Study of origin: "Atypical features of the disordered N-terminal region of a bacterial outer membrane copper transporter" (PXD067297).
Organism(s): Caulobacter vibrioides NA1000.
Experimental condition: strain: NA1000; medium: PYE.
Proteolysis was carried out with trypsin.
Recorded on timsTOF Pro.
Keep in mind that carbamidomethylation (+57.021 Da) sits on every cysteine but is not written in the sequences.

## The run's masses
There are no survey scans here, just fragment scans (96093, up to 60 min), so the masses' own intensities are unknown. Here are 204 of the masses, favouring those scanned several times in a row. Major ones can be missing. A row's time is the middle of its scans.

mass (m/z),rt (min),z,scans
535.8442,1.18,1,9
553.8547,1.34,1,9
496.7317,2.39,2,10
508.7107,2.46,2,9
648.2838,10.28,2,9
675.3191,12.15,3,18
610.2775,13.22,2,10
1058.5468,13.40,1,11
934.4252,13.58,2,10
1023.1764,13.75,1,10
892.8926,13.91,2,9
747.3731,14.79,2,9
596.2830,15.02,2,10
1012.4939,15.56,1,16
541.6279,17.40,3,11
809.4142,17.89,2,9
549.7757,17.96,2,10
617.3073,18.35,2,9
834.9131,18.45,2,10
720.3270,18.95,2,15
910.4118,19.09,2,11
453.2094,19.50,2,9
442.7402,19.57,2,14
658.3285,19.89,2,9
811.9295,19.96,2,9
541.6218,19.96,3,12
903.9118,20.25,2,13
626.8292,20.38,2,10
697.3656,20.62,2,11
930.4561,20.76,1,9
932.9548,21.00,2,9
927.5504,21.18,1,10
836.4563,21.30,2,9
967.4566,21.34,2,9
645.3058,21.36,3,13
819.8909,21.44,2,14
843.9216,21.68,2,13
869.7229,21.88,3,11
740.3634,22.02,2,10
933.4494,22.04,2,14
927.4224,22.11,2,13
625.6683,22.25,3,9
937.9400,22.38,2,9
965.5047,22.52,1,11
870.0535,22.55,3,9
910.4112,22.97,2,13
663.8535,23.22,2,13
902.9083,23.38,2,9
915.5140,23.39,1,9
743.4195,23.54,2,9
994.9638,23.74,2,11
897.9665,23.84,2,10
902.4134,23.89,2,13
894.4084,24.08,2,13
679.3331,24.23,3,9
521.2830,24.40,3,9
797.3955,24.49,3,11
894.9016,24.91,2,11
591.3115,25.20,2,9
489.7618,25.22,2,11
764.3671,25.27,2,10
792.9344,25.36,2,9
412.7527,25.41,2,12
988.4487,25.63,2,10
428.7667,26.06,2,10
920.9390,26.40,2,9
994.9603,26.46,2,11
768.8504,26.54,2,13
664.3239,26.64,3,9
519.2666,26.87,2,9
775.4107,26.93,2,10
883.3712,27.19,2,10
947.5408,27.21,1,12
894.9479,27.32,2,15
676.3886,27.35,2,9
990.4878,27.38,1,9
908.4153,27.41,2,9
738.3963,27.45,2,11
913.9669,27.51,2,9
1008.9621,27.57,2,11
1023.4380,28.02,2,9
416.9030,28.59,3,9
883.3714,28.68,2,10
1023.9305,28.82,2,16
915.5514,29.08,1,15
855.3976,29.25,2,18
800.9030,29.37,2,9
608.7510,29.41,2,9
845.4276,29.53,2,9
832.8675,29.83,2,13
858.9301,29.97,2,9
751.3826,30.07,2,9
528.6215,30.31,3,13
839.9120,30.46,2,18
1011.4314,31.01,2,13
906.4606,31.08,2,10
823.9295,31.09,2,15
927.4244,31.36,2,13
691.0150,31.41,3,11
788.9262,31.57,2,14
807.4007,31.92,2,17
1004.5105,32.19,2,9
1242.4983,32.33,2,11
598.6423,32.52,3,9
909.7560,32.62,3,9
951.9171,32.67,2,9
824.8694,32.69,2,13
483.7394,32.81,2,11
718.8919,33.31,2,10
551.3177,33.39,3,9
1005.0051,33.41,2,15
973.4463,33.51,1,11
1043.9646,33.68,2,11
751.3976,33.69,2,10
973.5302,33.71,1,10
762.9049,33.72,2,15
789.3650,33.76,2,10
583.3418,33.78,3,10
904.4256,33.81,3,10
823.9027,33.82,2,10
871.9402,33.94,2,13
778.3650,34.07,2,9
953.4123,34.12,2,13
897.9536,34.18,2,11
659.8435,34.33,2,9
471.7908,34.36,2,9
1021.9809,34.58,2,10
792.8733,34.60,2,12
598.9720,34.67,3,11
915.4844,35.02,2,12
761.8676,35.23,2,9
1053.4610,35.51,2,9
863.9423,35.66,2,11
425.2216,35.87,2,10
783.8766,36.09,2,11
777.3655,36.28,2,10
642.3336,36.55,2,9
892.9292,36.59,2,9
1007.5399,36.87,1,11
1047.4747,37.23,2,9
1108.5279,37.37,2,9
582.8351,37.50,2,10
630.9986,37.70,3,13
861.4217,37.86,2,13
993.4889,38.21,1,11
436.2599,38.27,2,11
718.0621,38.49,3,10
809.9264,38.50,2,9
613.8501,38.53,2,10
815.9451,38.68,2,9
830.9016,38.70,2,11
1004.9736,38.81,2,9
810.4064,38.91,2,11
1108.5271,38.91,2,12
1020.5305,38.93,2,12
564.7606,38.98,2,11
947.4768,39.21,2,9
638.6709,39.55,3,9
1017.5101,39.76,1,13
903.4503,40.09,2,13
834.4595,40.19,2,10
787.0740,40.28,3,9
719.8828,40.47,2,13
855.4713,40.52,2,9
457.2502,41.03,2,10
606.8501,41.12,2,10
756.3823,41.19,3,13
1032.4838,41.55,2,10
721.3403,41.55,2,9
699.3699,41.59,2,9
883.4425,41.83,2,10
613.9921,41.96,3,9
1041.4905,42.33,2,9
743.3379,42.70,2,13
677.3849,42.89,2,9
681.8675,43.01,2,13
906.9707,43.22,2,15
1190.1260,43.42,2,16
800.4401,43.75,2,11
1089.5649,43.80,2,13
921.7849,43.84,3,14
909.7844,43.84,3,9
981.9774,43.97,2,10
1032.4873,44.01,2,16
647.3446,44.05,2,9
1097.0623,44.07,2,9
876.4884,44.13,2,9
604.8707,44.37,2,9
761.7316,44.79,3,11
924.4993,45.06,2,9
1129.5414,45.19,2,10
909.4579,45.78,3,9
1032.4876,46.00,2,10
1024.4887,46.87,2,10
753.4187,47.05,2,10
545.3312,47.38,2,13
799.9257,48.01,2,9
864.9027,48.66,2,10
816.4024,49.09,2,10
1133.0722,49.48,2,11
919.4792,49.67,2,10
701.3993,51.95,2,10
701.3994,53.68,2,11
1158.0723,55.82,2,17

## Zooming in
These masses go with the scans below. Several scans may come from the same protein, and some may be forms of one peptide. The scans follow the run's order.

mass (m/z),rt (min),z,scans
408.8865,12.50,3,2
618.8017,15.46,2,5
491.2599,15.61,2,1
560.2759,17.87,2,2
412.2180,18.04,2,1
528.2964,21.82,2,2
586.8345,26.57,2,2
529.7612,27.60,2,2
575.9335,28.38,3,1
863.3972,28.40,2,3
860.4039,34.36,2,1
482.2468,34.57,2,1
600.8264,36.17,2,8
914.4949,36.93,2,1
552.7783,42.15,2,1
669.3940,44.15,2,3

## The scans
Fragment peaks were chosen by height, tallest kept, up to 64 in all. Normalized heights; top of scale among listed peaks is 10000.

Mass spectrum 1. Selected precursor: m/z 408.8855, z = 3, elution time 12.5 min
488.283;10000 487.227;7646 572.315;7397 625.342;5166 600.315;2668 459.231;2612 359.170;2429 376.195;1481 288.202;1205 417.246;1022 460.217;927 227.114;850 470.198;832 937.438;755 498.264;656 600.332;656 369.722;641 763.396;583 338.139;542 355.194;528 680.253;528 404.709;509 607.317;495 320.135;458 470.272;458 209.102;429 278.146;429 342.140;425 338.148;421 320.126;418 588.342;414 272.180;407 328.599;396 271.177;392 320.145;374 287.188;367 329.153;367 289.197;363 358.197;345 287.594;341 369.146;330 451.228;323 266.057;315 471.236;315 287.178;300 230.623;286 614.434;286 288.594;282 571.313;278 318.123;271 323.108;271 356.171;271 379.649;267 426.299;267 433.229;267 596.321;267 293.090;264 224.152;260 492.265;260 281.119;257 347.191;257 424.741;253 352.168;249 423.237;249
Ranking:
1. SRDQIHAEIR - confident, 99%
Source protein: UrcA family protein (CCNA_03896, A0A0H3IA78)
Fragment annotation:
488.283;10000[y4] 487.227;7646[b4] 572.315;7397[a5] 625.342;5166[y5] 600.315;2668[b5] 459.231;2612[a4] 359.170;2429[b3] 376.195;1481[unknown] 288.202;1205[y2] 417.246;1022[y3] 460.217;927[b8-H2O^2+] 227.114;850[b2-NH3] 470.198;832[b4-NH3] 937.438;755[b8] 498.264;656[unknown] 600.332;656[unknown] 369.722;641[y6^2+] 763.396;583[unknown] 338.139;542[unknown] 355.194;528[unknown] 680.253;528[unknown] 404.709;509[b7^2+] 607.317;495[unknown] 320.135;458[internal HAE-H2O] 470.272;458[y4-H2O] 209.102;429[internal HA] 278.146;429[unknown] 342.140;425[b3-NH3] 338.148;421[internal HAE] 320.126;418[unknown] 588.342;414[unknown] 272.180;407[unknown] 328.599;396[unknown] 271.177;392[y2-NH3] 320.145;374[unknown] 287.188;367[unknown] 329.153;367[unknown] 289.197;363[unknown] 358.197;345[unknown] 287.594;341[unknown] 369.146;330[unknown] 451.228;323[internal IHAE] 266.057;315[unknown] 471.236;315[unknown] 287.178;300[unknown] 230.623;286[unknown] 614.434;286[unknown] 288.594;282[unknown] 571.313;278[unknown] 318.123;271[unknown] 323.108;271[unknown] 356.171;271[unknown] 379.649;267[unknown] 426.299;267[unknown] 433.229;267[unknown] 596.321;267[unknown] 293.090;264[unknown] 224.152;260[unknown] 492.265;260[unknown] 281.119;257[unknown] 347.191;257[unknown] 424.741;253[y7-H2O^2+] 352.168;249[unknown] 423.237;249[unknown]

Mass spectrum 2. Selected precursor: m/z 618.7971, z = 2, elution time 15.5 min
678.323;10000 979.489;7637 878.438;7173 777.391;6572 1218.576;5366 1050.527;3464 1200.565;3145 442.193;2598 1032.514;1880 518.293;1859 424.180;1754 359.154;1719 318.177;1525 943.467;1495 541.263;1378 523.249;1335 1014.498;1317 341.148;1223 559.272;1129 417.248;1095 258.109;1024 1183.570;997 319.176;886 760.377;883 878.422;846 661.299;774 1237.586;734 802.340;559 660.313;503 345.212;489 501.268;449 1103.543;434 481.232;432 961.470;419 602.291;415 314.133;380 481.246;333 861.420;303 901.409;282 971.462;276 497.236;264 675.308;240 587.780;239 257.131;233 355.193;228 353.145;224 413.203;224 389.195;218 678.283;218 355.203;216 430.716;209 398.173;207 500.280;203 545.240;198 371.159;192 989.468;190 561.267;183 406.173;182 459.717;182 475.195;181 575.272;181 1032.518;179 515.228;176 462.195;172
Ranking:
1. DAATTVCTVNGK - confident, 99%
Source protein: UrcA family protein (CCNA_03896, A0A0H3IA78)
Fragment annotation:
678.323;10000[y6] 979.489;7637[y9] 878.438;7173[y8] 777.391;6572[y7] 1218.576;5366[unknown] 1050.527;3464[y10] 1200.565;3145[unknown] 442.193;2598[b5-H2O] 1032.514;1880[y10-H2O] 518.293;1859[y5] 424.180;1754[unknown] 359.154;1719[b4] 318.177;1525[y3] 943.467;1495[unknown] 541.263;1378[b6-H2O] 523.249;1335[unknown] 1014.498;1317[unknown] 341.148;1223[b4-H2O] 559.272;1129[b6] 417.248;1095[y4] 258.109;1024[b3] 1183.570;997[unknown] 319.176;886[unknown] 760.377;883[unknown] 878.422;846[unknown] 661.299;774[y6-NH3] 1237.586;734[unknown] 802.340;559[b8-H2O] 660.313;503[y6-H2O] 345.212;489[unknown] 501.268;449[y5-NH3] 1103.543;434[y11-H2O] 481.232;432[unknown] 961.470;419[y9-H2O] 602.291;415[unknown] 314.133;380[unknown] 481.246;333[y9-H2O^2+] 861.420;303[y8-NH3] 901.409;282[b9-H2O] 971.462;276[unknown] 497.236;264[unknown] 675.308;240[unknown] 587.780;239[unknown] 257.131;233[unknown] 355.193;228[unknown] 353.145;224[unknown] 413.203;224[unknown] 389.195;218[y7^2+] 678.283;218[unknown] 355.203;216[unknown] 430.716;209[y8-H2O^2+] 398.173;207[unknown] 500.280;203[y5-H2O] 545.240;198[unknown] 371.159;192[unknown] 989.468;190[unknown] 561.267;183[unknown] 406.173;182[unknown] 459.717;182[unknown] 475.195;181[internal CTVN] 575.272;181[unknown] 1032.518;179[unknown] 515.228;176[unknown] 462.195;172[unknown]

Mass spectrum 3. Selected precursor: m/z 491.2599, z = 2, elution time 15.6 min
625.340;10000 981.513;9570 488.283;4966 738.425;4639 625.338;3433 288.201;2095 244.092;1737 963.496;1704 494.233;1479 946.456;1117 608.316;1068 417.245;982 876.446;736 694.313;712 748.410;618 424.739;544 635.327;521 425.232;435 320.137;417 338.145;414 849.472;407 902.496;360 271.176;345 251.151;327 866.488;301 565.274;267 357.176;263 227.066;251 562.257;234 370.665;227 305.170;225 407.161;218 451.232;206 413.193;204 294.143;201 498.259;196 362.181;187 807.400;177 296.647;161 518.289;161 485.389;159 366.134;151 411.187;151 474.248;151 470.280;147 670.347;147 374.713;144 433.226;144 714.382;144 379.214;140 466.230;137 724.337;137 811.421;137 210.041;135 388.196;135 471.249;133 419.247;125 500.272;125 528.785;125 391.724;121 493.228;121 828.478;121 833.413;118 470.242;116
Against scan 1, this peptide measures about 243.13 Da lighter. The peaks in common include that scan's y2, y3, y4 and y5. Moved by the same mass: scan 1's b4 to 244.092 (b2 here), b5 to 357.176 (b3 here), b8 to 694.313 (b6 here).
Ranking:
1. DQIHAEIR - confident, 99%
Source protein: UrcA family protein (CCNA_03896, A0A0H3IA78)
Fragment annotation:
625.340;10000[y5] 981.513;9570[prec] 488.283;4966[y4] 738.425;4639[y6] 625.338;3433[unknown] 288.201;2095[y2] 244.092;1737[b2] 963.496;1704[unknown] 494.233;1479[b4] 946.456;1117[unknown] 608.316;1068[y5-NH3] 417.245;982[y3] 876.446;736[unknown] 694.313;712[b6] 748.410;618[unknown] 424.739;544[y7-H2O^2+] 635.327;521[unknown] 425.232;435[y7-NH3^2+] 320.137;417[internal HAE-H2O] 338.145;414[internal HAE] 849.472;407[unknown] 902.496;360[unknown] 271.176;345[y2-NH3] 251.151;327[internal IH] 866.488;301[y7] 565.274;267[b5] 357.176;263[b3] 227.066;251[b2-NH3] 562.257;234[unknown] 370.665;227[unknown] 305.170;225[unknown] 407.161;218[unknown] 451.232;206[internal IHAE] 413.193;204[unknown] 294.143;201[unknown] 498.259;196[unknown] 362.181;187[unknown] 807.400;177[b7] 296.647;161[unknown] 518.289;161[unknown] 485.389;159[unknown] 366.134;151[unknown] 411.187;151[unknown] 474.248;151[unknown] 470.280;147[unknown] 670.347;147[unknown] 374.713;144[unknown] 433.226;144[unknown] 714.382;144[unknown] 379.214;140[unknown] 466.230;137[unknown] 724.337;137[unknown] 811.421;137[unknown] 210.041;135[unknown] 388.196;135[unknown] 471.249;133[y4-NH3] 419.247;125[unknown] 500.272;125[unknown] 528.785;125[unknown] 391.724;121[unknown] 493.228;121[unknown] 828.478;121[unknown] 833.413;118[unknown] 470.242;116[unknown]

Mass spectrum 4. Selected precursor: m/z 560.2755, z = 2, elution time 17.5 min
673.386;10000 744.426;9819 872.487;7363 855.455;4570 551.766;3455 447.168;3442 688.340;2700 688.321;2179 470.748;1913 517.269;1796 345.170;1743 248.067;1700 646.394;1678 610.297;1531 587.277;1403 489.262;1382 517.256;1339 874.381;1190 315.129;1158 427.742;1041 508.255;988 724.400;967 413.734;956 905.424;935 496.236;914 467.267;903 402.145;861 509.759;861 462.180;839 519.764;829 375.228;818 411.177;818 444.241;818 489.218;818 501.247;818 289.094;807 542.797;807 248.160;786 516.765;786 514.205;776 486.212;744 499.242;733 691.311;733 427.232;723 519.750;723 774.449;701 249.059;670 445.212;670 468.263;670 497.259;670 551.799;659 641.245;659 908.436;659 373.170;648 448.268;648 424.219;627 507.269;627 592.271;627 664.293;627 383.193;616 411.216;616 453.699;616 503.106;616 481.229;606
Ranking:
1. SCQALANEVK - confident, 99%
Source protein: Uncharacterized protein (CCNA_03889, A0A0H3ICS0)
Fragment annotation:
673.386;10000[y6] 744.426;9819[y7] 872.487;7363[y8] 855.455;4570[y8-NH3] 551.766;3455[prec-NH3^2+] 447.168;3442[b4] 688.340;2700[unknown] 688.321;2179[unknown] 470.748;1913[unknown] 517.269;1796[unknown] 345.170;1743[unknown] 248.067;1700[b2] 646.394;1678[unknown] 610.297;1531[unknown] 587.277;1403[unknown] 489.262;1382[y4] 517.256;1339[unknown] 874.381;1190[b8] 315.129;1158[internal ANE] 427.742;1041[y8-H2O^2+] 508.255;988[y9-NH3^2+] 724.400;967[unknown] 413.734;956[unknown] 905.424;935[unknown] 496.236;914[unknown] 467.267;903[unknown] 402.145;861[unknown] 509.759;861[unknown] 462.180;839[unknown] 519.764;829[unknown] 375.228;818[y3] 411.177;818[unknown] 444.241;818[unknown] 489.218;818[unknown] 501.247;818[unknown] 289.094;807[unknown] 542.797;807[unknown] 248.160;786[unknown] 516.765;786[y9^2+] 514.205;776[unknown] 486.212;744[unknown] 499.242;733[unknown] 691.311;733[unknown] 427.232;723[unknown] 519.750;723[unknown] 774.449;701[unknown] 249.059;670[unknown] 445.212;670[unknown] 468.263;670[unknown] 497.259;670[unknown] 551.799;659[unknown] 641.245;659[unknown] 908.436;659[unknown] 373.170;648[unknown] 448.268;648[unknown] 424.219;627[unknown] 507.269;627[unknown] 592.271;627[unknown] 664.293;627[unknown] 383.193;616[unknown] 411.216;616[unknown] 453.699;616[unknown] 503.106;616[unknown] 481.229;606[unknown]

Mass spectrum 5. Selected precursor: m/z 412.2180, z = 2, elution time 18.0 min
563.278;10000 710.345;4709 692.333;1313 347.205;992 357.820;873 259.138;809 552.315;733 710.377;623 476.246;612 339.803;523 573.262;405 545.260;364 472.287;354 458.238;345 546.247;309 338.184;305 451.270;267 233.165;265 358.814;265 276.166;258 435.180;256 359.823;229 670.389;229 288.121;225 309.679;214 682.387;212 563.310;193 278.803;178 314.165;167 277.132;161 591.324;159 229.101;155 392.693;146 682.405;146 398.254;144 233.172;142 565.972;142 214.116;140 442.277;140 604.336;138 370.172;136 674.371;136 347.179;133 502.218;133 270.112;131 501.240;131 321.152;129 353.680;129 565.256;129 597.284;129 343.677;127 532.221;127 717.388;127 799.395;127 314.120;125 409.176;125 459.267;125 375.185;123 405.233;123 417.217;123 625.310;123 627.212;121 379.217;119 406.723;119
Ranking:
1. LFSEATR - confident, 99%
Source protein: DUF1491 domain-containing protein (CCNA_01118, A0A0H3C766)
Fragment annotation:
563.278;10000[y5] 710.345;4709[y6] 692.333;1313[y6-H2O] 347.205;992[y3] 357.820;873[unknown] 259.138;809[y2-NH3] 552.315;733[unknown] 710.377;623[unknown] 476.246;612[y4] 339.803;523[unknown] 573.262;405[unknown] 545.260;364[unknown] 472.287;354[unknown] 458.238;345[y4-H2O] 546.247;309[y5-NH3] 338.184;305[unknown] 451.270;267[unknown] 233.165;265[a2] 358.814;265[unknown] 276.166;258[y2] 435.180;256[unknown] 359.823;229[unknown] 670.389;229[unknown] 288.121;225[internal SEA] 309.679;214[unknown] 682.387;212[unknown] 563.310;193[unknown] 278.803;178[unknown] 314.165;167[unknown] 277.132;161[unknown] 591.324;159[unknown] 229.101;155[unknown] 392.693;146[unknown] 682.405;146[unknown] 398.254;144[unknown] 233.172;142[unknown] 565.972;142[unknown] 214.116;140[unknown] 442.277;140[unknown] 604.336;138[unknown] 370.172;136[unknown] 674.371;136[unknown] 347.179;133[unknown] 502.218;133[unknown] 270.112;131[unknown] 501.240;131[unknown] 321.152;129[unknown] 353.680;129[unknown] 565.256;129[unknown] 597.284;129[unknown] 343.677;127[unknown] 532.221;127[unknown] 717.388;127[unknown] 799.395;127[unknown] 314.120;125[unknown] 409.176;125[unknown] 459.267;125[unknown] 375.185;123[unknown] 405.233;123[unknown] 417.217;123[unknown] 625.310;123[unknown] 627.212;121[unknown] 379.217;119[unknown] 406.723;119[unknown]

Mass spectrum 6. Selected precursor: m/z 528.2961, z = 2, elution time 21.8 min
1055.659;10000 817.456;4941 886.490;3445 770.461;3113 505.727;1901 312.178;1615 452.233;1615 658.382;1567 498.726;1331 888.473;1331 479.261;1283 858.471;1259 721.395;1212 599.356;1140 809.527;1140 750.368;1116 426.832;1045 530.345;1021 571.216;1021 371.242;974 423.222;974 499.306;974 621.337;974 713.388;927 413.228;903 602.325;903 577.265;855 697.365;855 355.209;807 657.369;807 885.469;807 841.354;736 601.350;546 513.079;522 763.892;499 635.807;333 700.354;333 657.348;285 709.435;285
Ranking:
1. AVDIGTQPVR - probable, 90%
Source protein: Uncharacterized protein (CCNA_03889, A0A0H3ICS0)
Fragment annotation:
1055.659;10000[unknown] 817.456;4941[unknown] 886.490;3445[unknown] 770.461;3113[y7] 505.727;1901[unknown] 312.178;1615[unknown] 452.233;1615[unknown] 658.382;1567[unknown] 498.726;1331[unknown] 888.473;1331[unknown] 479.261;1283[unknown] 858.471;1259[unknown] 721.395;1212[unknown] 599.356;1140[unknown] 809.527;1140[unknown] 750.368;1116[unknown] 426.832;1045[unknown] 530.345;1021[unknown] 571.216;1021[unknown] 371.242;974[y3] 423.222;974[unknown] 499.306;974[y4] 621.337;974[unknown] 713.388;927[unknown] 413.228;903[unknown] 602.325;903[unknown] 577.265;855[unknown] 697.365;855[unknown] 355.209;807[unknown] 657.369;807[y6] 885.469;807[y8] 841.354;736[unknown] 601.350;546[unknown] 513.079;522[unknown] 763.892;499[unknown] 635.807;333[unknown] 700.354;333[unknown] 657.348;285[unknown] 709.435;285[unknown]

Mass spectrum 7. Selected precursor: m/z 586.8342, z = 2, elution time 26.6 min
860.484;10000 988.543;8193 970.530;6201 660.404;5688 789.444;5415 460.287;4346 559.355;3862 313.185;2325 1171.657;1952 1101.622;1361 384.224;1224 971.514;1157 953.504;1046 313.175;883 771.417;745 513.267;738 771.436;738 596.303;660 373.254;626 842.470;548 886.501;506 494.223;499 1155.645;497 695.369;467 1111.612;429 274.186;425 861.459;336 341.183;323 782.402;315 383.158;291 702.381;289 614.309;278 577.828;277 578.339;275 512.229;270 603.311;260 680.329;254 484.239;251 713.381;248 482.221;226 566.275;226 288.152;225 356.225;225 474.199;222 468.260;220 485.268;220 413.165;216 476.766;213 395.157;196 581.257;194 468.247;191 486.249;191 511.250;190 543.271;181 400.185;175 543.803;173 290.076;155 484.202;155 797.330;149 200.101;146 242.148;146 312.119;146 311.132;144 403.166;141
Ranking:
1. ALQAETVSVVR - confident, 99%
Source protein: UrcA family protein (CCNA_03896, A0A0H3IA78)
Fragment annotation:
860.484;10000[y8] 988.543;8193[y9] 970.530;6201[y9-H2O] 660.404;5688[y6] 789.444;5415[y7] 460.287;4346[y4] 559.355;3862[y5] 313.185;2325[b3] 1171.657;1952[unknown] 1101.622;1361[y10] 384.224;1224[b4] 971.514;1157[y9-NH3] 953.504;1046[unknown] 313.175;883[unknown] 771.417;745[unknown] 513.267;738[b5] 771.436;738[y7-H2O] 596.303;660[b6-H2O] 373.254;626[y3] 842.470;548[y8-H2O] 886.501;506[unknown] 494.223;499[unknown] 1155.645;497[unknown] 695.369;467[b7-H2O] 1111.612;429[unknown] 274.186;425[y2] 861.459;336[unknown] 341.183;323[unknown] 782.402;315[b8-H2O] 383.158;291[unknown] 702.381;289[unknown] 614.309;278[b6] 577.828;277[prec-H2O^2+] 578.339;275[unknown] 512.229;270[unknown] 603.311;260[unknown] 680.329;254[unknown] 484.239;251[unknown] 713.381;248[b7] 482.221;226[unknown] 566.275;226[unknown] 288.152;225[unknown] 356.225;225[y3-NH3] 474.199;222[unknown] 468.260;220[unknown] 485.268;220[a5] 413.165;216[unknown] 476.766;213[unknown] 395.157;196[unknown] 581.257;194[unknown] 468.247;191[unknown] 486.249;191[unknown] 511.250;190[unknown] 543.271;181[unknown] 400.185;175[unknown] 543.803;173[unknown] 290.076;155[unknown] 484.202;155[unknown] 797.330;149[unknown] 200.101;146[internal QA] 242.148;146[internal LQ] 312.119;146[unknown] 311.132;144[unknown] 403.166;141[unknown]

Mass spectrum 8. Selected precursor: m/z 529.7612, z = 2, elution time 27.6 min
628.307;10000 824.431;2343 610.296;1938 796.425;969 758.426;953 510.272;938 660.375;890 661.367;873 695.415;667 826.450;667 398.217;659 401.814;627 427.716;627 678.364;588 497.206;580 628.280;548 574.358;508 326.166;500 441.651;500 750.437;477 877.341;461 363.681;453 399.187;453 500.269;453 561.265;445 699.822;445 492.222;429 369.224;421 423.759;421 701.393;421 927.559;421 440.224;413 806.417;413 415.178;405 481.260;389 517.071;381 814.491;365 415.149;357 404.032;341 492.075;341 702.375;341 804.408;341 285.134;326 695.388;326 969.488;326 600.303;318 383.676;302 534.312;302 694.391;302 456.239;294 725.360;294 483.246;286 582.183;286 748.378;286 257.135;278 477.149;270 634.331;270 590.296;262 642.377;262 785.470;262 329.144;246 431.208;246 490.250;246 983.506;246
Ranking:
1. HFLTEPVES - confident, 99%
Source protein: DUF1491 domain-containing protein (CCNA_01118, A0A0H3C766)
Fragment annotation:
628.307;10000[b5] 824.431;2343[b7] 610.296;1938[b5-H2O] 796.425;969[unknown] 758.426;953[unknown] 510.272;938[unknown] 660.375;890[unknown] 661.367;873[unknown] 695.415;667[unknown] 826.450;667[unknown] 398.217;659[b3] 401.814;627[unknown] 427.716;627[unknown] 678.364;588[unknown] 497.206;580[unknown] 628.280;548[unknown] 574.358;508[unknown] 326.166;500[unknown] 441.651;500[unknown] 750.437;477[unknown] 877.341;461[unknown] 363.681;453[unknown] 399.187;453[unknown] 500.269;453[unknown] 561.265;445[unknown] 699.822;445[unknown] 492.222;429[unknown] 369.224;421[unknown] 423.759;421[unknown] 701.393;421[unknown] 927.559;421[unknown] 440.224;413[unknown] 806.417;413[b7-H2O] 415.178;405[unknown] 481.260;389[b4-H2O] 517.071;381[unknown] 814.491;365[unknown] 415.149;357[unknown] 404.032;341[unknown] 492.075;341[unknown] 702.375;341[unknown] 804.408;341[unknown] 285.134;326[b2] 695.388;326[unknown] 969.488;326[unknown] 600.303;318[unknown] 383.676;302[unknown] 534.312;302[unknown] 694.391;302[unknown] 456.239;294[unknown] 725.360;294[b6] 483.246;286[unknown] 582.183;286[unknown] 748.378;286[unknown] 257.135;278[unknown] 477.149;270[unknown] 634.331;270[unknown] 590.296;262[unknown] 642.377;262[unknown] 785.470;262[unknown] 329.144;246[unknown] 431.208;246[y4] 490.250;246[unknown] 983.506;246[unknown]

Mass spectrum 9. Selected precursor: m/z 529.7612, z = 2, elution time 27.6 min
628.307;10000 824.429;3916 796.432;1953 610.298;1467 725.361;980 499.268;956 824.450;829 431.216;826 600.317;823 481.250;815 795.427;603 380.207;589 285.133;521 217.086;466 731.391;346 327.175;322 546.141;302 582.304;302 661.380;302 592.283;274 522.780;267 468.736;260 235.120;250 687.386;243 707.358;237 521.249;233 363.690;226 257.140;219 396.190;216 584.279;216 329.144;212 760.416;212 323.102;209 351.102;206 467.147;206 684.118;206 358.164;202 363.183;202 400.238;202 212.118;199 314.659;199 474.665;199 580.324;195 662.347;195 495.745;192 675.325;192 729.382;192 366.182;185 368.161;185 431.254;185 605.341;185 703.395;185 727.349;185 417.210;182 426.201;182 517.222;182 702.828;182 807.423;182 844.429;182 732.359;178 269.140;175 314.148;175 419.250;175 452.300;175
The same precursor as scan 8 and at about the same time. The peaks in common include scan 8's b2, b5, b6, b7 and y4.
Ranking:
1. HFLTEPVES - confident, 99%
Source protein: DUF1491 domain-containing protein (CCNA_01118, A0A0H3C766)
Fragment annotation:
628.307;10000[b5] 824.429;3916[b7] 796.432;1953[a7] 610.298;1467[b5-H2O] 725.361;980[b6] 499.268;956[b4] 824.450;829[unknown] 431.216;826[y4] 600.317;823[a5] 481.250;815[b4-H2O] 795.427;603[unknown] 380.207;589[b3-H2O] 285.133;521[b2] 217.086;466[y2-H2O] 731.391;346[unknown] 327.175;322[unknown] 546.141;302[unknown] 582.304;302[unknown] 661.380;302[unknown] 592.283;274[unknown] 522.780;267[unknown] 468.736;260[unknown] 235.120;250[unknown] 687.386;243[unknown] 707.358;237[b6-H2O] 521.249;233[prec-NH3^2+] 363.690;226[unknown] 257.140;219[a2] 396.190;216[unknown] 584.279;216[unknown] 329.144;212[unknown] 760.416;212[unknown] 323.102;209[unknown] 351.102;206[unknown] 467.147;206[unknown] 684.118;206[unknown] 358.164;202[unknown] 363.183;202[b6^2+] 400.238;202[unknown] 212.118;199[unknown] 314.659;199[b5^2+] 474.665;199[unknown] 580.324;195[unknown] 662.347;195[unknown] 495.745;192[unknown] 675.325;192[unknown] 729.382;192[unknown] 366.182;185[unknown] 368.161;185[unknown] 431.254;185[unknown] 605.341;185[unknown] 703.395;185[unknown] 727.349;185[unknown] 417.210;182[unknown] 426.201;182[unknown] 517.222;182[unknown] 702.828;182[unknown] 807.423;182[unknown] 844.429;182[unknown] 732.359;178[unknown] 269.140;175[unknown] 314.148;175[unknown] 419.250;175[unknown] 452.300;175[unknown]

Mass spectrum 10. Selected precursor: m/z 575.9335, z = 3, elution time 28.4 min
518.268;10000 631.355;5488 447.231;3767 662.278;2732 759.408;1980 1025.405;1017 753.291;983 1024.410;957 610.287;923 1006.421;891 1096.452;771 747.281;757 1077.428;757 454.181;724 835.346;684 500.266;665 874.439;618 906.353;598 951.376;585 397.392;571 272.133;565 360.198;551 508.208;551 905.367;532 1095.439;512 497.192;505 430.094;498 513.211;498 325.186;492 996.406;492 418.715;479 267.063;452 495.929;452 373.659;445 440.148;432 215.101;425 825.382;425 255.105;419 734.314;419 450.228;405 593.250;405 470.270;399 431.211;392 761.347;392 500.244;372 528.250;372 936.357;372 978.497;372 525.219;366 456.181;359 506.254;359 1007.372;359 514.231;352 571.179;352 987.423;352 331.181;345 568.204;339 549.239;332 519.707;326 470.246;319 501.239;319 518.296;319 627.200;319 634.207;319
Ranking:
1. FTTQDCVDGAIASANR - confident, 99%
Source protein: UrcA family protein (CCNA_03896, A0A0H3IA78)
Fragment annotation:
518.268;10000[y5] 631.355;5488[y6] 447.231;3767[y4] 662.278;2732[unknown] 759.408;1980[y8] 1025.405;1017[b9 isotope] 753.291;983[b6] 1024.410;957[b9] 610.287;923[unknown] 1006.421;891[unknown] 1096.452;771[unknown] 747.281;757[unknown] 1077.428;757[b10-H2O] 454.181;724[unknown] 835.346;684[unknown] 500.266;665[y5-H2O] 874.439;618[y9] 906.353;598[unknown] 951.376;585[unknown] 397.392;571[unknown] 272.133;565[y2-NH3] 360.198;551[y3] 508.208;551[unknown] 905.367;532[unknown] 1095.439;512[b10] 497.192;505[unknown] 430.094;498[unknown] 513.211;498[unknown] 325.186;492[unknown] 996.406;492[a9] 418.715;479[unknown] 267.063;452[unknown] 495.929;452[unknown] 373.659;445[unknown] 440.148;432[unknown] 215.101;425[internal VD] 825.382;425[unknown] 255.105;419[unknown] 734.314;419[unknown] 450.228;405[unknown] 593.250;405[b5] 470.270;399[unknown] 431.211;392[unknown] 761.347;392[unknown] 500.244;372[unknown] 528.250;372[unknown] 936.357;372[unknown] 978.497;372[unknown] 525.219;366[unknown] 456.181;359[unknown] 506.254;359[unknown] 1007.372;359[b9-NH3] 514.231;352[unknown] 571.179;352[unknown] 987.423;352[unknown] 331.181;345[unknown] 568.204;339[unknown] 549.239;332[unknown] 519.707;326[unknown] 470.246;319[unknown] 501.239;319[y5-NH3] 518.296;319[unknown] 627.200;319[unknown] 634.207;319[unknown]

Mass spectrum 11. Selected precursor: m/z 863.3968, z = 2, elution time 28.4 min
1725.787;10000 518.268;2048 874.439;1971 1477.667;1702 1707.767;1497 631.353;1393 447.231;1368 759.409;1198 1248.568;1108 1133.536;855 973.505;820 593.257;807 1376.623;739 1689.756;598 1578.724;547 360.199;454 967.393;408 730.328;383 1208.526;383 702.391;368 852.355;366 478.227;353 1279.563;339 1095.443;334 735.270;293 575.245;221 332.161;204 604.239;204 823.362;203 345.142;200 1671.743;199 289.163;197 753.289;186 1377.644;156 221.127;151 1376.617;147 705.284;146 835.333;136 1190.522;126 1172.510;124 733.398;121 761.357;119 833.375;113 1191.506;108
Same neutral mass as scan 10, at another charge and at about the same time. Recurring here: that scan's b6, b10, y3, y4, y5, y6, y8 and y9.
Ranking:
1. FTTQDCVDGAIASANR - confident, 99%
Source protein: UrcA family protein (CCNA_03896, A0A0H3IA78)
Fragment annotation:
1725.787;10000[prec] 518.268;2048[y5] 874.439;1971[y9] 1477.667;1702[y14] 1707.767;1497[unknown] 631.353;1393[y6] 447.231;1368[y4] 759.409;1198[y8] 1248.568;1108[y12] 1133.536;855[y11] 973.505;820[y10] 593.257;807[b5] 1376.623;739[y13] 1689.756;598[unknown] 1578.724;547[y15] 360.199;454[y3] 967.393;408[unknown] 730.328;383[y14-H2O^2+] 1208.526;383[b11] 702.391;368[y7] 852.355;366[b7] 478.227;353[b4] 1279.563;339[b12] 1095.443;334[b10] 735.270;293[b6-H2O] 575.245;221[b5-H2O] 332.161;204[b3-H2O] 604.239;204[unknown] 823.362;203[unknown] 345.142;200[internal TQD] 1671.743;199[unknown] 289.163;197[y2] 753.289;186[b6] 1377.644;156[unknown] 221.127;151[a2] 1376.617;147[unknown] 705.284;146[unknown] 835.333;136[b7-NH3] 1190.522;126[b11-H2O] 1172.510;124[unknown] 733.398;121[unknown] 761.357;119[unknown] 833.375;113[unknown] 1191.506;108[b11-NH3]

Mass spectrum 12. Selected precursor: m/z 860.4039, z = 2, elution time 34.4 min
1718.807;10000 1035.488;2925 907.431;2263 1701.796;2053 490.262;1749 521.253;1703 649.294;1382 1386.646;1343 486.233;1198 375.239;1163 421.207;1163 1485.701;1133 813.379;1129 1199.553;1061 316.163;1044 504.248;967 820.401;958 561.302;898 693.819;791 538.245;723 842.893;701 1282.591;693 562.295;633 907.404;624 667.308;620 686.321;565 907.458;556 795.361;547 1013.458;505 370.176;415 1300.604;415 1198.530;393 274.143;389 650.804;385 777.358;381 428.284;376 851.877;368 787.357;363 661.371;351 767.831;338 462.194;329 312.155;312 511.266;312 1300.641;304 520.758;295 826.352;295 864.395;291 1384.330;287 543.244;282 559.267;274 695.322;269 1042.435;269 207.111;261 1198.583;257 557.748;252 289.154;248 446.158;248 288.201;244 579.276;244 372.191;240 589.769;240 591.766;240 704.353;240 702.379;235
Ranking:
1. FSVSTYQSCVADTVR - confident, 99%
Source protein: UrcA family protein (CCNA_03896, A0A0H3IA78)
Fragment annotation:
1718.807;10000[unknown] 1035.488;2925[y9] 907.431;2263[y8] 1701.796;2053[unknown] 490.262;1749[y4] 521.253;1703[unknown] 649.294;1382[unknown] 1386.646;1343[y12] 486.233;1198[unknown] 375.239;1163[y3] 421.207;1163[b4] 1485.701;1133[y13] 813.379;1129[b7] 1199.553;1061[unknown] 316.163;1044[b3-H2O] 504.248;967[b5-H2O] 820.401;958[y7] 561.302;898[y5] 693.819;791[y12^2+] 538.245;723[unknown] 842.893;701[unknown] 1282.591;693[y11-NH3] 562.295;633[unknown] 907.404;624[unknown] 667.308;620[b6-H2O] 686.321;565[unknown] 907.458;556[unknown] 795.361;547[b7-H2O] 1013.458;505[unknown] 370.176;415[unknown] 1300.604;415[unknown] 1198.530;393[unknown] 274.143;389[unknown] 650.804;385[unknown] 777.358;381[unknown] 428.284;376[unknown] 851.877;368[unknown] 787.357;363[unknown] 661.371;351[unknown] 767.831;338[unknown] 462.194;329[unknown] 312.155;312[unknown] 511.266;312[unknown] 1300.641;304[unknown] 520.758;295[unknown] 826.352;295[unknown] 864.395;291[unknown] 1384.330;287[unknown] 543.244;282[unknown] 559.267;274[unknown] 695.322;269[unknown] 1042.435;269[b9-H2O] 207.111;261[a2] 1198.583;257[unknown] 557.748;252[unknown] 289.154;248[unknown] 446.158;248[unknown] 288.201;244[unknown] 579.276;244[unknown] 372.191;240[unknown] 589.769;240[unknown] 591.766;240[unknown] 704.353;240[unknown] 702.379;235[unknown]

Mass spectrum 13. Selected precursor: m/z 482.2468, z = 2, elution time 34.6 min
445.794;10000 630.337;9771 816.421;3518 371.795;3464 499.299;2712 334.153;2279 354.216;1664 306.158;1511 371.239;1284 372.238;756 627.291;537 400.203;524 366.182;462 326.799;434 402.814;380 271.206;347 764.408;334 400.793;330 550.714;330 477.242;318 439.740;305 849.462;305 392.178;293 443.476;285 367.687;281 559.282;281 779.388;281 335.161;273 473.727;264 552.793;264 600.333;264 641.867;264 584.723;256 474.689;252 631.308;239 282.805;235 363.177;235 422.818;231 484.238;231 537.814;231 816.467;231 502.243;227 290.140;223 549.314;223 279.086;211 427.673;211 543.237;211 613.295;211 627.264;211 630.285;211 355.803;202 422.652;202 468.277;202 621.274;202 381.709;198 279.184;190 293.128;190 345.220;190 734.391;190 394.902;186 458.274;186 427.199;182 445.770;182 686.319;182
Ranking:
1. FWMQPVR - probable, 95%
Source protein: DUF1491 domain-containing protein (CCNA_01118, A0A0H3C766)
Fragment annotation:
445.794;10000[unknown] 630.337;9771[y5] 816.421;3518[y6] 371.795;3464[unknown] 499.299;2712[y4] 334.153;2279[b2] 354.216;1664[y3-NH3] 306.158;1511[a2] 371.239;1284[y3] 372.238;756[unknown] 627.291;537[unknown] 400.203;524[y6-NH3^2+] 366.182;462[unknown] 326.799;434[unknown] 402.814;380[unknown] 271.206;347[unknown] 764.408;334[unknown] 400.793;330[unknown] 550.714;330[unknown] 477.242;318[unknown] 439.740;305[unknown] 849.462;305[unknown] 392.178;293[unknown] 443.476;285[unknown] 367.687;281[unknown] 559.282;281[unknown] 779.388;281[unknown] 335.161;273[unknown] 473.727;264[prec-NH3^2+] 552.793;264[unknown] 600.333;264[unknown] 641.867;264[unknown] 584.723;256[unknown] 474.689;252[unknown] 631.308;239[unknown] 282.805;235[unknown] 363.177;235[unknown] 422.818;231[unknown] 484.238;231[unknown] 537.814;231[unknown] 816.467;231[unknown] 502.243;227[unknown] 290.140;223[unknown] 549.314;223[unknown] 279.086;211[unknown] 427.673;211[unknown] 543.237;211[internal WMQP] 613.295;211[unknown] 627.264;211[unknown] 630.285;211[unknown] 355.803;202[unknown] 422.652;202[unknown] 468.277;202[unknown] 621.274;202[unknown] 381.709;198[unknown] 279.184;190[unknown] 293.128;190[unknown] 345.220;190[unknown] 734.391;190[unknown] 394.902;186[unknown] 458.274;186[unknown] 427.199;182[unknown] 445.770;182[unknown] 686.319;182[unknown]

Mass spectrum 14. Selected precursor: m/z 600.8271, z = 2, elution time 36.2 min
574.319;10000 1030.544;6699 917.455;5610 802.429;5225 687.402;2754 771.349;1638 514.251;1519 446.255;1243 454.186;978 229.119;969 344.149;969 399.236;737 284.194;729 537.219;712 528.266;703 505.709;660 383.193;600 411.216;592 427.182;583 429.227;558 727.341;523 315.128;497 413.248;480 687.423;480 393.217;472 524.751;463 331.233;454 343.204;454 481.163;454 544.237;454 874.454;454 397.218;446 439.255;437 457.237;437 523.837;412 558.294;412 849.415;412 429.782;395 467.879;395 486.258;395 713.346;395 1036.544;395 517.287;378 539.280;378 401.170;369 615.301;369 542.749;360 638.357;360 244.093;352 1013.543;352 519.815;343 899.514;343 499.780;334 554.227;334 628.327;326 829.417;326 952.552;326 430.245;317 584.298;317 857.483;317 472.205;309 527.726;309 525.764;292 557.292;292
Ranking:
1. AVLDDIGADAIK - confident, 99%
Source protein: hydroxymethylpyrimidine kinase (CCNA_03331, A0A0H3CC24)
Fragment annotation:
574.319;10000[y6] 1030.544;6699[y10] 917.455;5610[y9] 802.429;5225[y8] 687.402;2754[y7] 771.349;1638[unknown] 514.251;1519[b5] 446.255;1243[y4] 454.186;978[unknown] 229.119;969[internal LD] 344.149;969[unknown] 399.236;737[unknown] 284.194;729[b3] 537.219;712[unknown] 528.266;703[unknown] 505.709;660[unknown] 383.193;600[unknown] 411.216;592[unknown] 427.182;583[unknown] 429.227;558[y4-NH3] 727.341;523[unknown] 315.128;497[internal GADA] 413.248;480[unknown] 687.423;480[unknown] 393.217;472[unknown] 524.751;463[unknown] 331.233;454[y3] 343.204;454[unknown] 481.163;454[unknown] 544.237;454[unknown] 874.454;454[unknown] 397.218;446[unknown] 439.255;437[unknown] 457.237;437[unknown] 523.837;412[unknown] 558.294;412[unknown] 849.415;412[unknown] 429.782;395[unknown] 467.879;395[unknown] 486.258;395[a5] 713.346;395[unknown] 1036.544;395[unknown] 517.287;378[unknown] 539.280;378[unknown] 401.170;369[unknown] 615.301;369[unknown] 542.749;360[unknown] 638.357;360[unknown] 244.093;352[internal GAD] 1013.543;352[unknown] 519.815;343[unknown] 899.514;343[unknown] 499.780;334[unknown] 554.227;334[unknown] 628.327;326[unknown] 829.417;326[unknown] 952.552;326[unknown] 430.245;317[unknown] 584.298;317[unknown] 857.483;317[unknown] 472.205;309[unknown] 527.726;309[unknown] 525.764;292[unknown] 557.292;292[y6-NH3]

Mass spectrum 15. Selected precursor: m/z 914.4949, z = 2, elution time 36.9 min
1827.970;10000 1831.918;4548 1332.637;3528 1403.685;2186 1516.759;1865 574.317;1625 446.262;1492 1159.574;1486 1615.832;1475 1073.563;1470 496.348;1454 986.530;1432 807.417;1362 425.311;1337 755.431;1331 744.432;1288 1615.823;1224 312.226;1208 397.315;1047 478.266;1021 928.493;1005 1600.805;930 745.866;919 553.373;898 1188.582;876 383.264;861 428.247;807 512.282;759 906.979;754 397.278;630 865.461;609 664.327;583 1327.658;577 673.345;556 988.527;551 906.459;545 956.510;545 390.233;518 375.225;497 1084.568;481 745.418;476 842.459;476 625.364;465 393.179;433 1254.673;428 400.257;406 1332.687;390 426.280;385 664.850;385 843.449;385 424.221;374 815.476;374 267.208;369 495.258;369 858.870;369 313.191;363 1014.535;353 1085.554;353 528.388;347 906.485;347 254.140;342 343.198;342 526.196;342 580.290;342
Ranking:
1. VLVIAGSDSGGGAGIQADIK - confident, 99%
Source protein: hydroxymethylpyrimidine kinase (CCNA_03331, A0A0H3CC24)
Fragment annotation:
1827.970;10000[unknown] 1831.918;4548[unknown] 1332.637;3528[y15] 1403.685;2186[y16] 1516.759;1865[y17] 574.317;1625[y5] 446.262;1492[y4] 1159.574;1486[unknown] 1615.832;1475[y18] 1073.563;1470[y12] 496.348;1454[b5] 986.530;1432[y11] 807.417;1362[unknown] 425.311;1337[b4] 755.431;1331[b8] 744.432;1288[y7] 1615.823;1224[unknown] 312.226;1208[b3] 397.315;1047[a4] 478.266;1021[unknown] 928.493;1005[unknown] 1600.805;930[unknown] 745.866;919[unknown] 553.373;898[b6] 1188.582;876[y13] 383.264;861[unknown] 428.247;807[y4-H2O] 512.282;759[unknown] 906.979;754[unknown] 397.278;630[unknown] 865.461;609[unknown] 664.327;583[unknown] 1327.658;577[unknown] 673.345;556[unknown] 988.527;551[unknown] 906.459;545[unknown] 956.510;545[b11] 390.233;518[unknown] 375.225;497[y3] 1084.568;481[b13] 745.418;476[unknown] 842.459;476[b9] 625.364;465[unknown] 393.179;433[unknown] 1254.673;428[b15] 400.257;406[unknown] 1332.687;390[unknown] 426.280;385[unknown] 664.850;385[unknown] 843.449;385[unknown] 424.221;374[unknown] 815.476;374[y8] 267.208;369[unknown] 495.258;369[unknown] 858.870;369[unknown] 313.191;363[unknown] 1014.535;353[unknown] 1085.554;353[unknown] 528.388;347[unknown] 906.485;347[unknown] 254.140;342[unknown] 343.198;342[unknown] 526.196;342[unknown] 580.290;342[unknown]
Likely also present: QIAGAALGTDGSVDAITAAK, charge 2, m/z 915.48; its peaks: y4 390.233, b6 512.282, b7 625.364, b15 1327.658

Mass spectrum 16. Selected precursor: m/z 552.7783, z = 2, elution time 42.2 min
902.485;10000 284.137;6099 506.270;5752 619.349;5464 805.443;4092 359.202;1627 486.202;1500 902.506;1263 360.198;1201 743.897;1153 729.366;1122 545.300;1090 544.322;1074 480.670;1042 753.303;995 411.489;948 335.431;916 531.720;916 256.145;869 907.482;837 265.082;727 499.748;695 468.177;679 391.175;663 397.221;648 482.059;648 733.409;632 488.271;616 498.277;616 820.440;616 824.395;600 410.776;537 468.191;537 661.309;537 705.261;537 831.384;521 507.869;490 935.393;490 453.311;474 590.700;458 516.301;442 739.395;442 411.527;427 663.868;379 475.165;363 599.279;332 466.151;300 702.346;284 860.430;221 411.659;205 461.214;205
Ranking:
1. DSPWLFPSR - confident, 99%
Source protein: Tyrosine recombinase XerD (xerD, Q9A437)
Fragment annotation:
902.485;10000[y7] 284.137;6099[internal PW] 506.270;5752[y4] 619.349;5464[y5] 805.443;4092[y6] 359.202;1627[y3] 486.202;1500[b4] 902.506;1263[unknown] 360.198;1201[unknown] 743.897;1153[unknown] 729.366;1122[unknown] 545.300;1090[unknown] 544.322;1074[unknown] 480.670;1042[unknown] 753.303;995[unknown] 411.489;948[unknown] 335.431;916[unknown] 531.720;916[unknown] 256.145;869[internal PW-CO] 907.482;837[unknown] 265.082;727[unknown] 499.748;695[unknown] 468.177;679[unknown] 391.175;663[unknown] 397.221;648[internal PWL] 482.059;648[unknown] 733.409;632[unknown] 488.271;616[unknown] 498.277;616[unknown] 820.440;616[unknown] 824.395;600[unknown] 410.776;537[unknown] 468.191;537[b4-H2O] 661.309;537[unknown] 705.261;537[unknown] 831.384;521[unknown] 507.869;490[unknown] 935.393;490[unknown] 453.311;474[unknown] 590.700;458[unknown] 516.301;442[unknown] 739.395;442[unknown] 411.527;427[unknown] 663.868;379[unknown] 475.165;363[unknown] 599.279;332[b5] 466.151;300[unknown] 702.346;284[unknown] 860.430;221[unknown] 411.659;205[unknown] 461.214;205[unknown]

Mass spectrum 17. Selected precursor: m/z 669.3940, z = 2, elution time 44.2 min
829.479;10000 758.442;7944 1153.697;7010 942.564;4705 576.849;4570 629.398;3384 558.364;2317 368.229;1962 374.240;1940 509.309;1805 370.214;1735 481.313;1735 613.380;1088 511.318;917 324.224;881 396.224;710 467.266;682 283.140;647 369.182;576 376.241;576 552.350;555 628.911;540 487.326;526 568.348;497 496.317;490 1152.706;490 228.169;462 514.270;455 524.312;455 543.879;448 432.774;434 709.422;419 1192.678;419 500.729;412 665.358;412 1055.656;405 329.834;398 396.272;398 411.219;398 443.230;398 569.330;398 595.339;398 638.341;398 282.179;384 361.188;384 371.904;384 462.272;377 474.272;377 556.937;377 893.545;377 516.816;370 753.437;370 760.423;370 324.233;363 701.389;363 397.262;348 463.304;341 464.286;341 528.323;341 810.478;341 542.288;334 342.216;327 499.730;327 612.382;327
Ranking:
1. GGAPLLAEAAIGAVK - confident, 99%
Source protein: hydroxymethylpyrimidine kinase (CCNA_03331, A0A0H3CC24)
Fragment annotation:
829.479;10000[y9] 758.442;7944[y8] 1153.697;7010[unknown] 942.564;4705[y10] 576.849;4570[y12^2+] 629.398;3384[y7] 558.364;2317[y6] 368.229;1962[a5] 374.240;1940[y4] 509.309;1805[b6] 370.214;1735[unknown] 481.313;1735[a6] 613.380;1088[unknown] 511.318;917[unknown] 324.224;881[unknown] 396.224;710[b5] 467.266;682[unknown] 283.140;647[b4] 369.182;576[unknown] 376.241;576[unknown] 552.350;555[unknown] 628.911;540[unknown] 487.326;526[y5] 568.348;497[y12-NH3^2+] 496.317;490[unknown] 1152.706;490[y12] 228.169;462[y2-H2O] 514.270;455[unknown] 524.312;455[internal PLLAE] 543.879;448[unknown] 432.774;434[unknown] 709.422;419[unknown] 1192.678;419[unknown] 500.729;412[unknown] 665.358;412[unknown] 1055.656;405[y11] 329.834;398[unknown] 396.272;398[unknown] 411.219;398[unknown] 443.230;398[unknown] 569.330;398[unknown] 595.339;398[unknown] 638.341;398[unknown] 282.179;384[unknown] 361.188;384[unknown] 371.904;384[unknown] 462.272;377[unknown] 474.272;377[unknown] 556.937;377[unknown] 893.545;377[unknown] 516.816;370[unknown] 753.437;370[unknown] 760.423;370[unknown] 324.233;363[unknown] 701.389;363[unknown] 397.262;348[unknown] 463.304;341[unknown] 464.286;341[unknown] 528.323;341[y11^2+] 810.478;341[unknown] 542.288;334[unknown] 342.216;327[unknown] 499.730;327[unknown] 612.382;327[unknown]

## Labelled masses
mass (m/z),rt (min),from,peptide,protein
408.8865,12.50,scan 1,SRDQIHAEIR,UrcA family protein (A0A0H3IA78)
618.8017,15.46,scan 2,DAATTVCTVNGK,UrcA family protein (A0A0H3IA78)
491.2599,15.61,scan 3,DQIHAEIR,UrcA family protein (A0A0H3IA78)
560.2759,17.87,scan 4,SCQALANEVK,Uncharacterized protein (A0A0H3ICS0)
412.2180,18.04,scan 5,LFSEATR,DUF1491 domain-containing protein (A0A0H3C766)
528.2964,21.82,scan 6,AVDIGTQPVR,Uncharacterized protein (A0A0H3ICS0)
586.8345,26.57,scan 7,ALQAETVSVVR,UrcA family protein (A0A0H3IA78)
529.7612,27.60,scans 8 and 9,HFLTEPVES,DUF1491 domain-containing protein (A0A0H3C766)
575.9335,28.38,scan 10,FTTQDCVDGAIASANR,UrcA family protein (A0A0H3IA78)
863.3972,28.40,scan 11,FTTQDCVDGAIASANR,UrcA family protein (A0A0H3IA78)
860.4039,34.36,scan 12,FSVSTYQSCVADTVR,UrcA family protein (A0A0H3IA78)
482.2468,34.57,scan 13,FWMQPVR,DUF1491 domain-containing protein (A0A0H3C766)
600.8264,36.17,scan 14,AVLDDIGADAIK,hydroxymethylpyrimidine kinase (A0A0H3CC24)
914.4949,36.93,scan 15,VLVIAGSDSGGGAGIQADIK,hydroxymethylpyrimidine kinase (A0A0H3CC24)
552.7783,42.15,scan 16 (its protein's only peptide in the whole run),DSPWLFPSR,xerD (rests on one peptide)
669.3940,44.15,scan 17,GGAPLLAEAAIGAVK,hydroxymethylpyrimidine kinase (A0A0H3CC24)

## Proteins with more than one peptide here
- Scans 1, 2, 3, 7, 10, 11 and 12: 6 peptides of UrcA family protein (CCNA_03896, A0A0H3IA78). These scans cover residues 47-74, 88-98, 105-114 and 127-141 of its 155 residues.
- Scans 4 and 6: 2 peptides of Uncharacterized protein (CCNA_03889, A0A0H3ICS0). These scans cover residues 44-53 and 81-90 of its 173 residues.
- Scans 5, 8, 9 and 13: 3 peptides of DUF1491 domain-containing protein (CCNA_01118, A0A0H3C766). These scans cover residues 50-56, 62-68 and 101-109 of its 109 residues.
- Scans 14, 15 and 17: 3 peptides of hydroxymethylpyrimidine kinase (CCNA_03331, A0A0H3CC24). These scans cover residues 9-28, 69-80 and 115-129 of its 267 residues.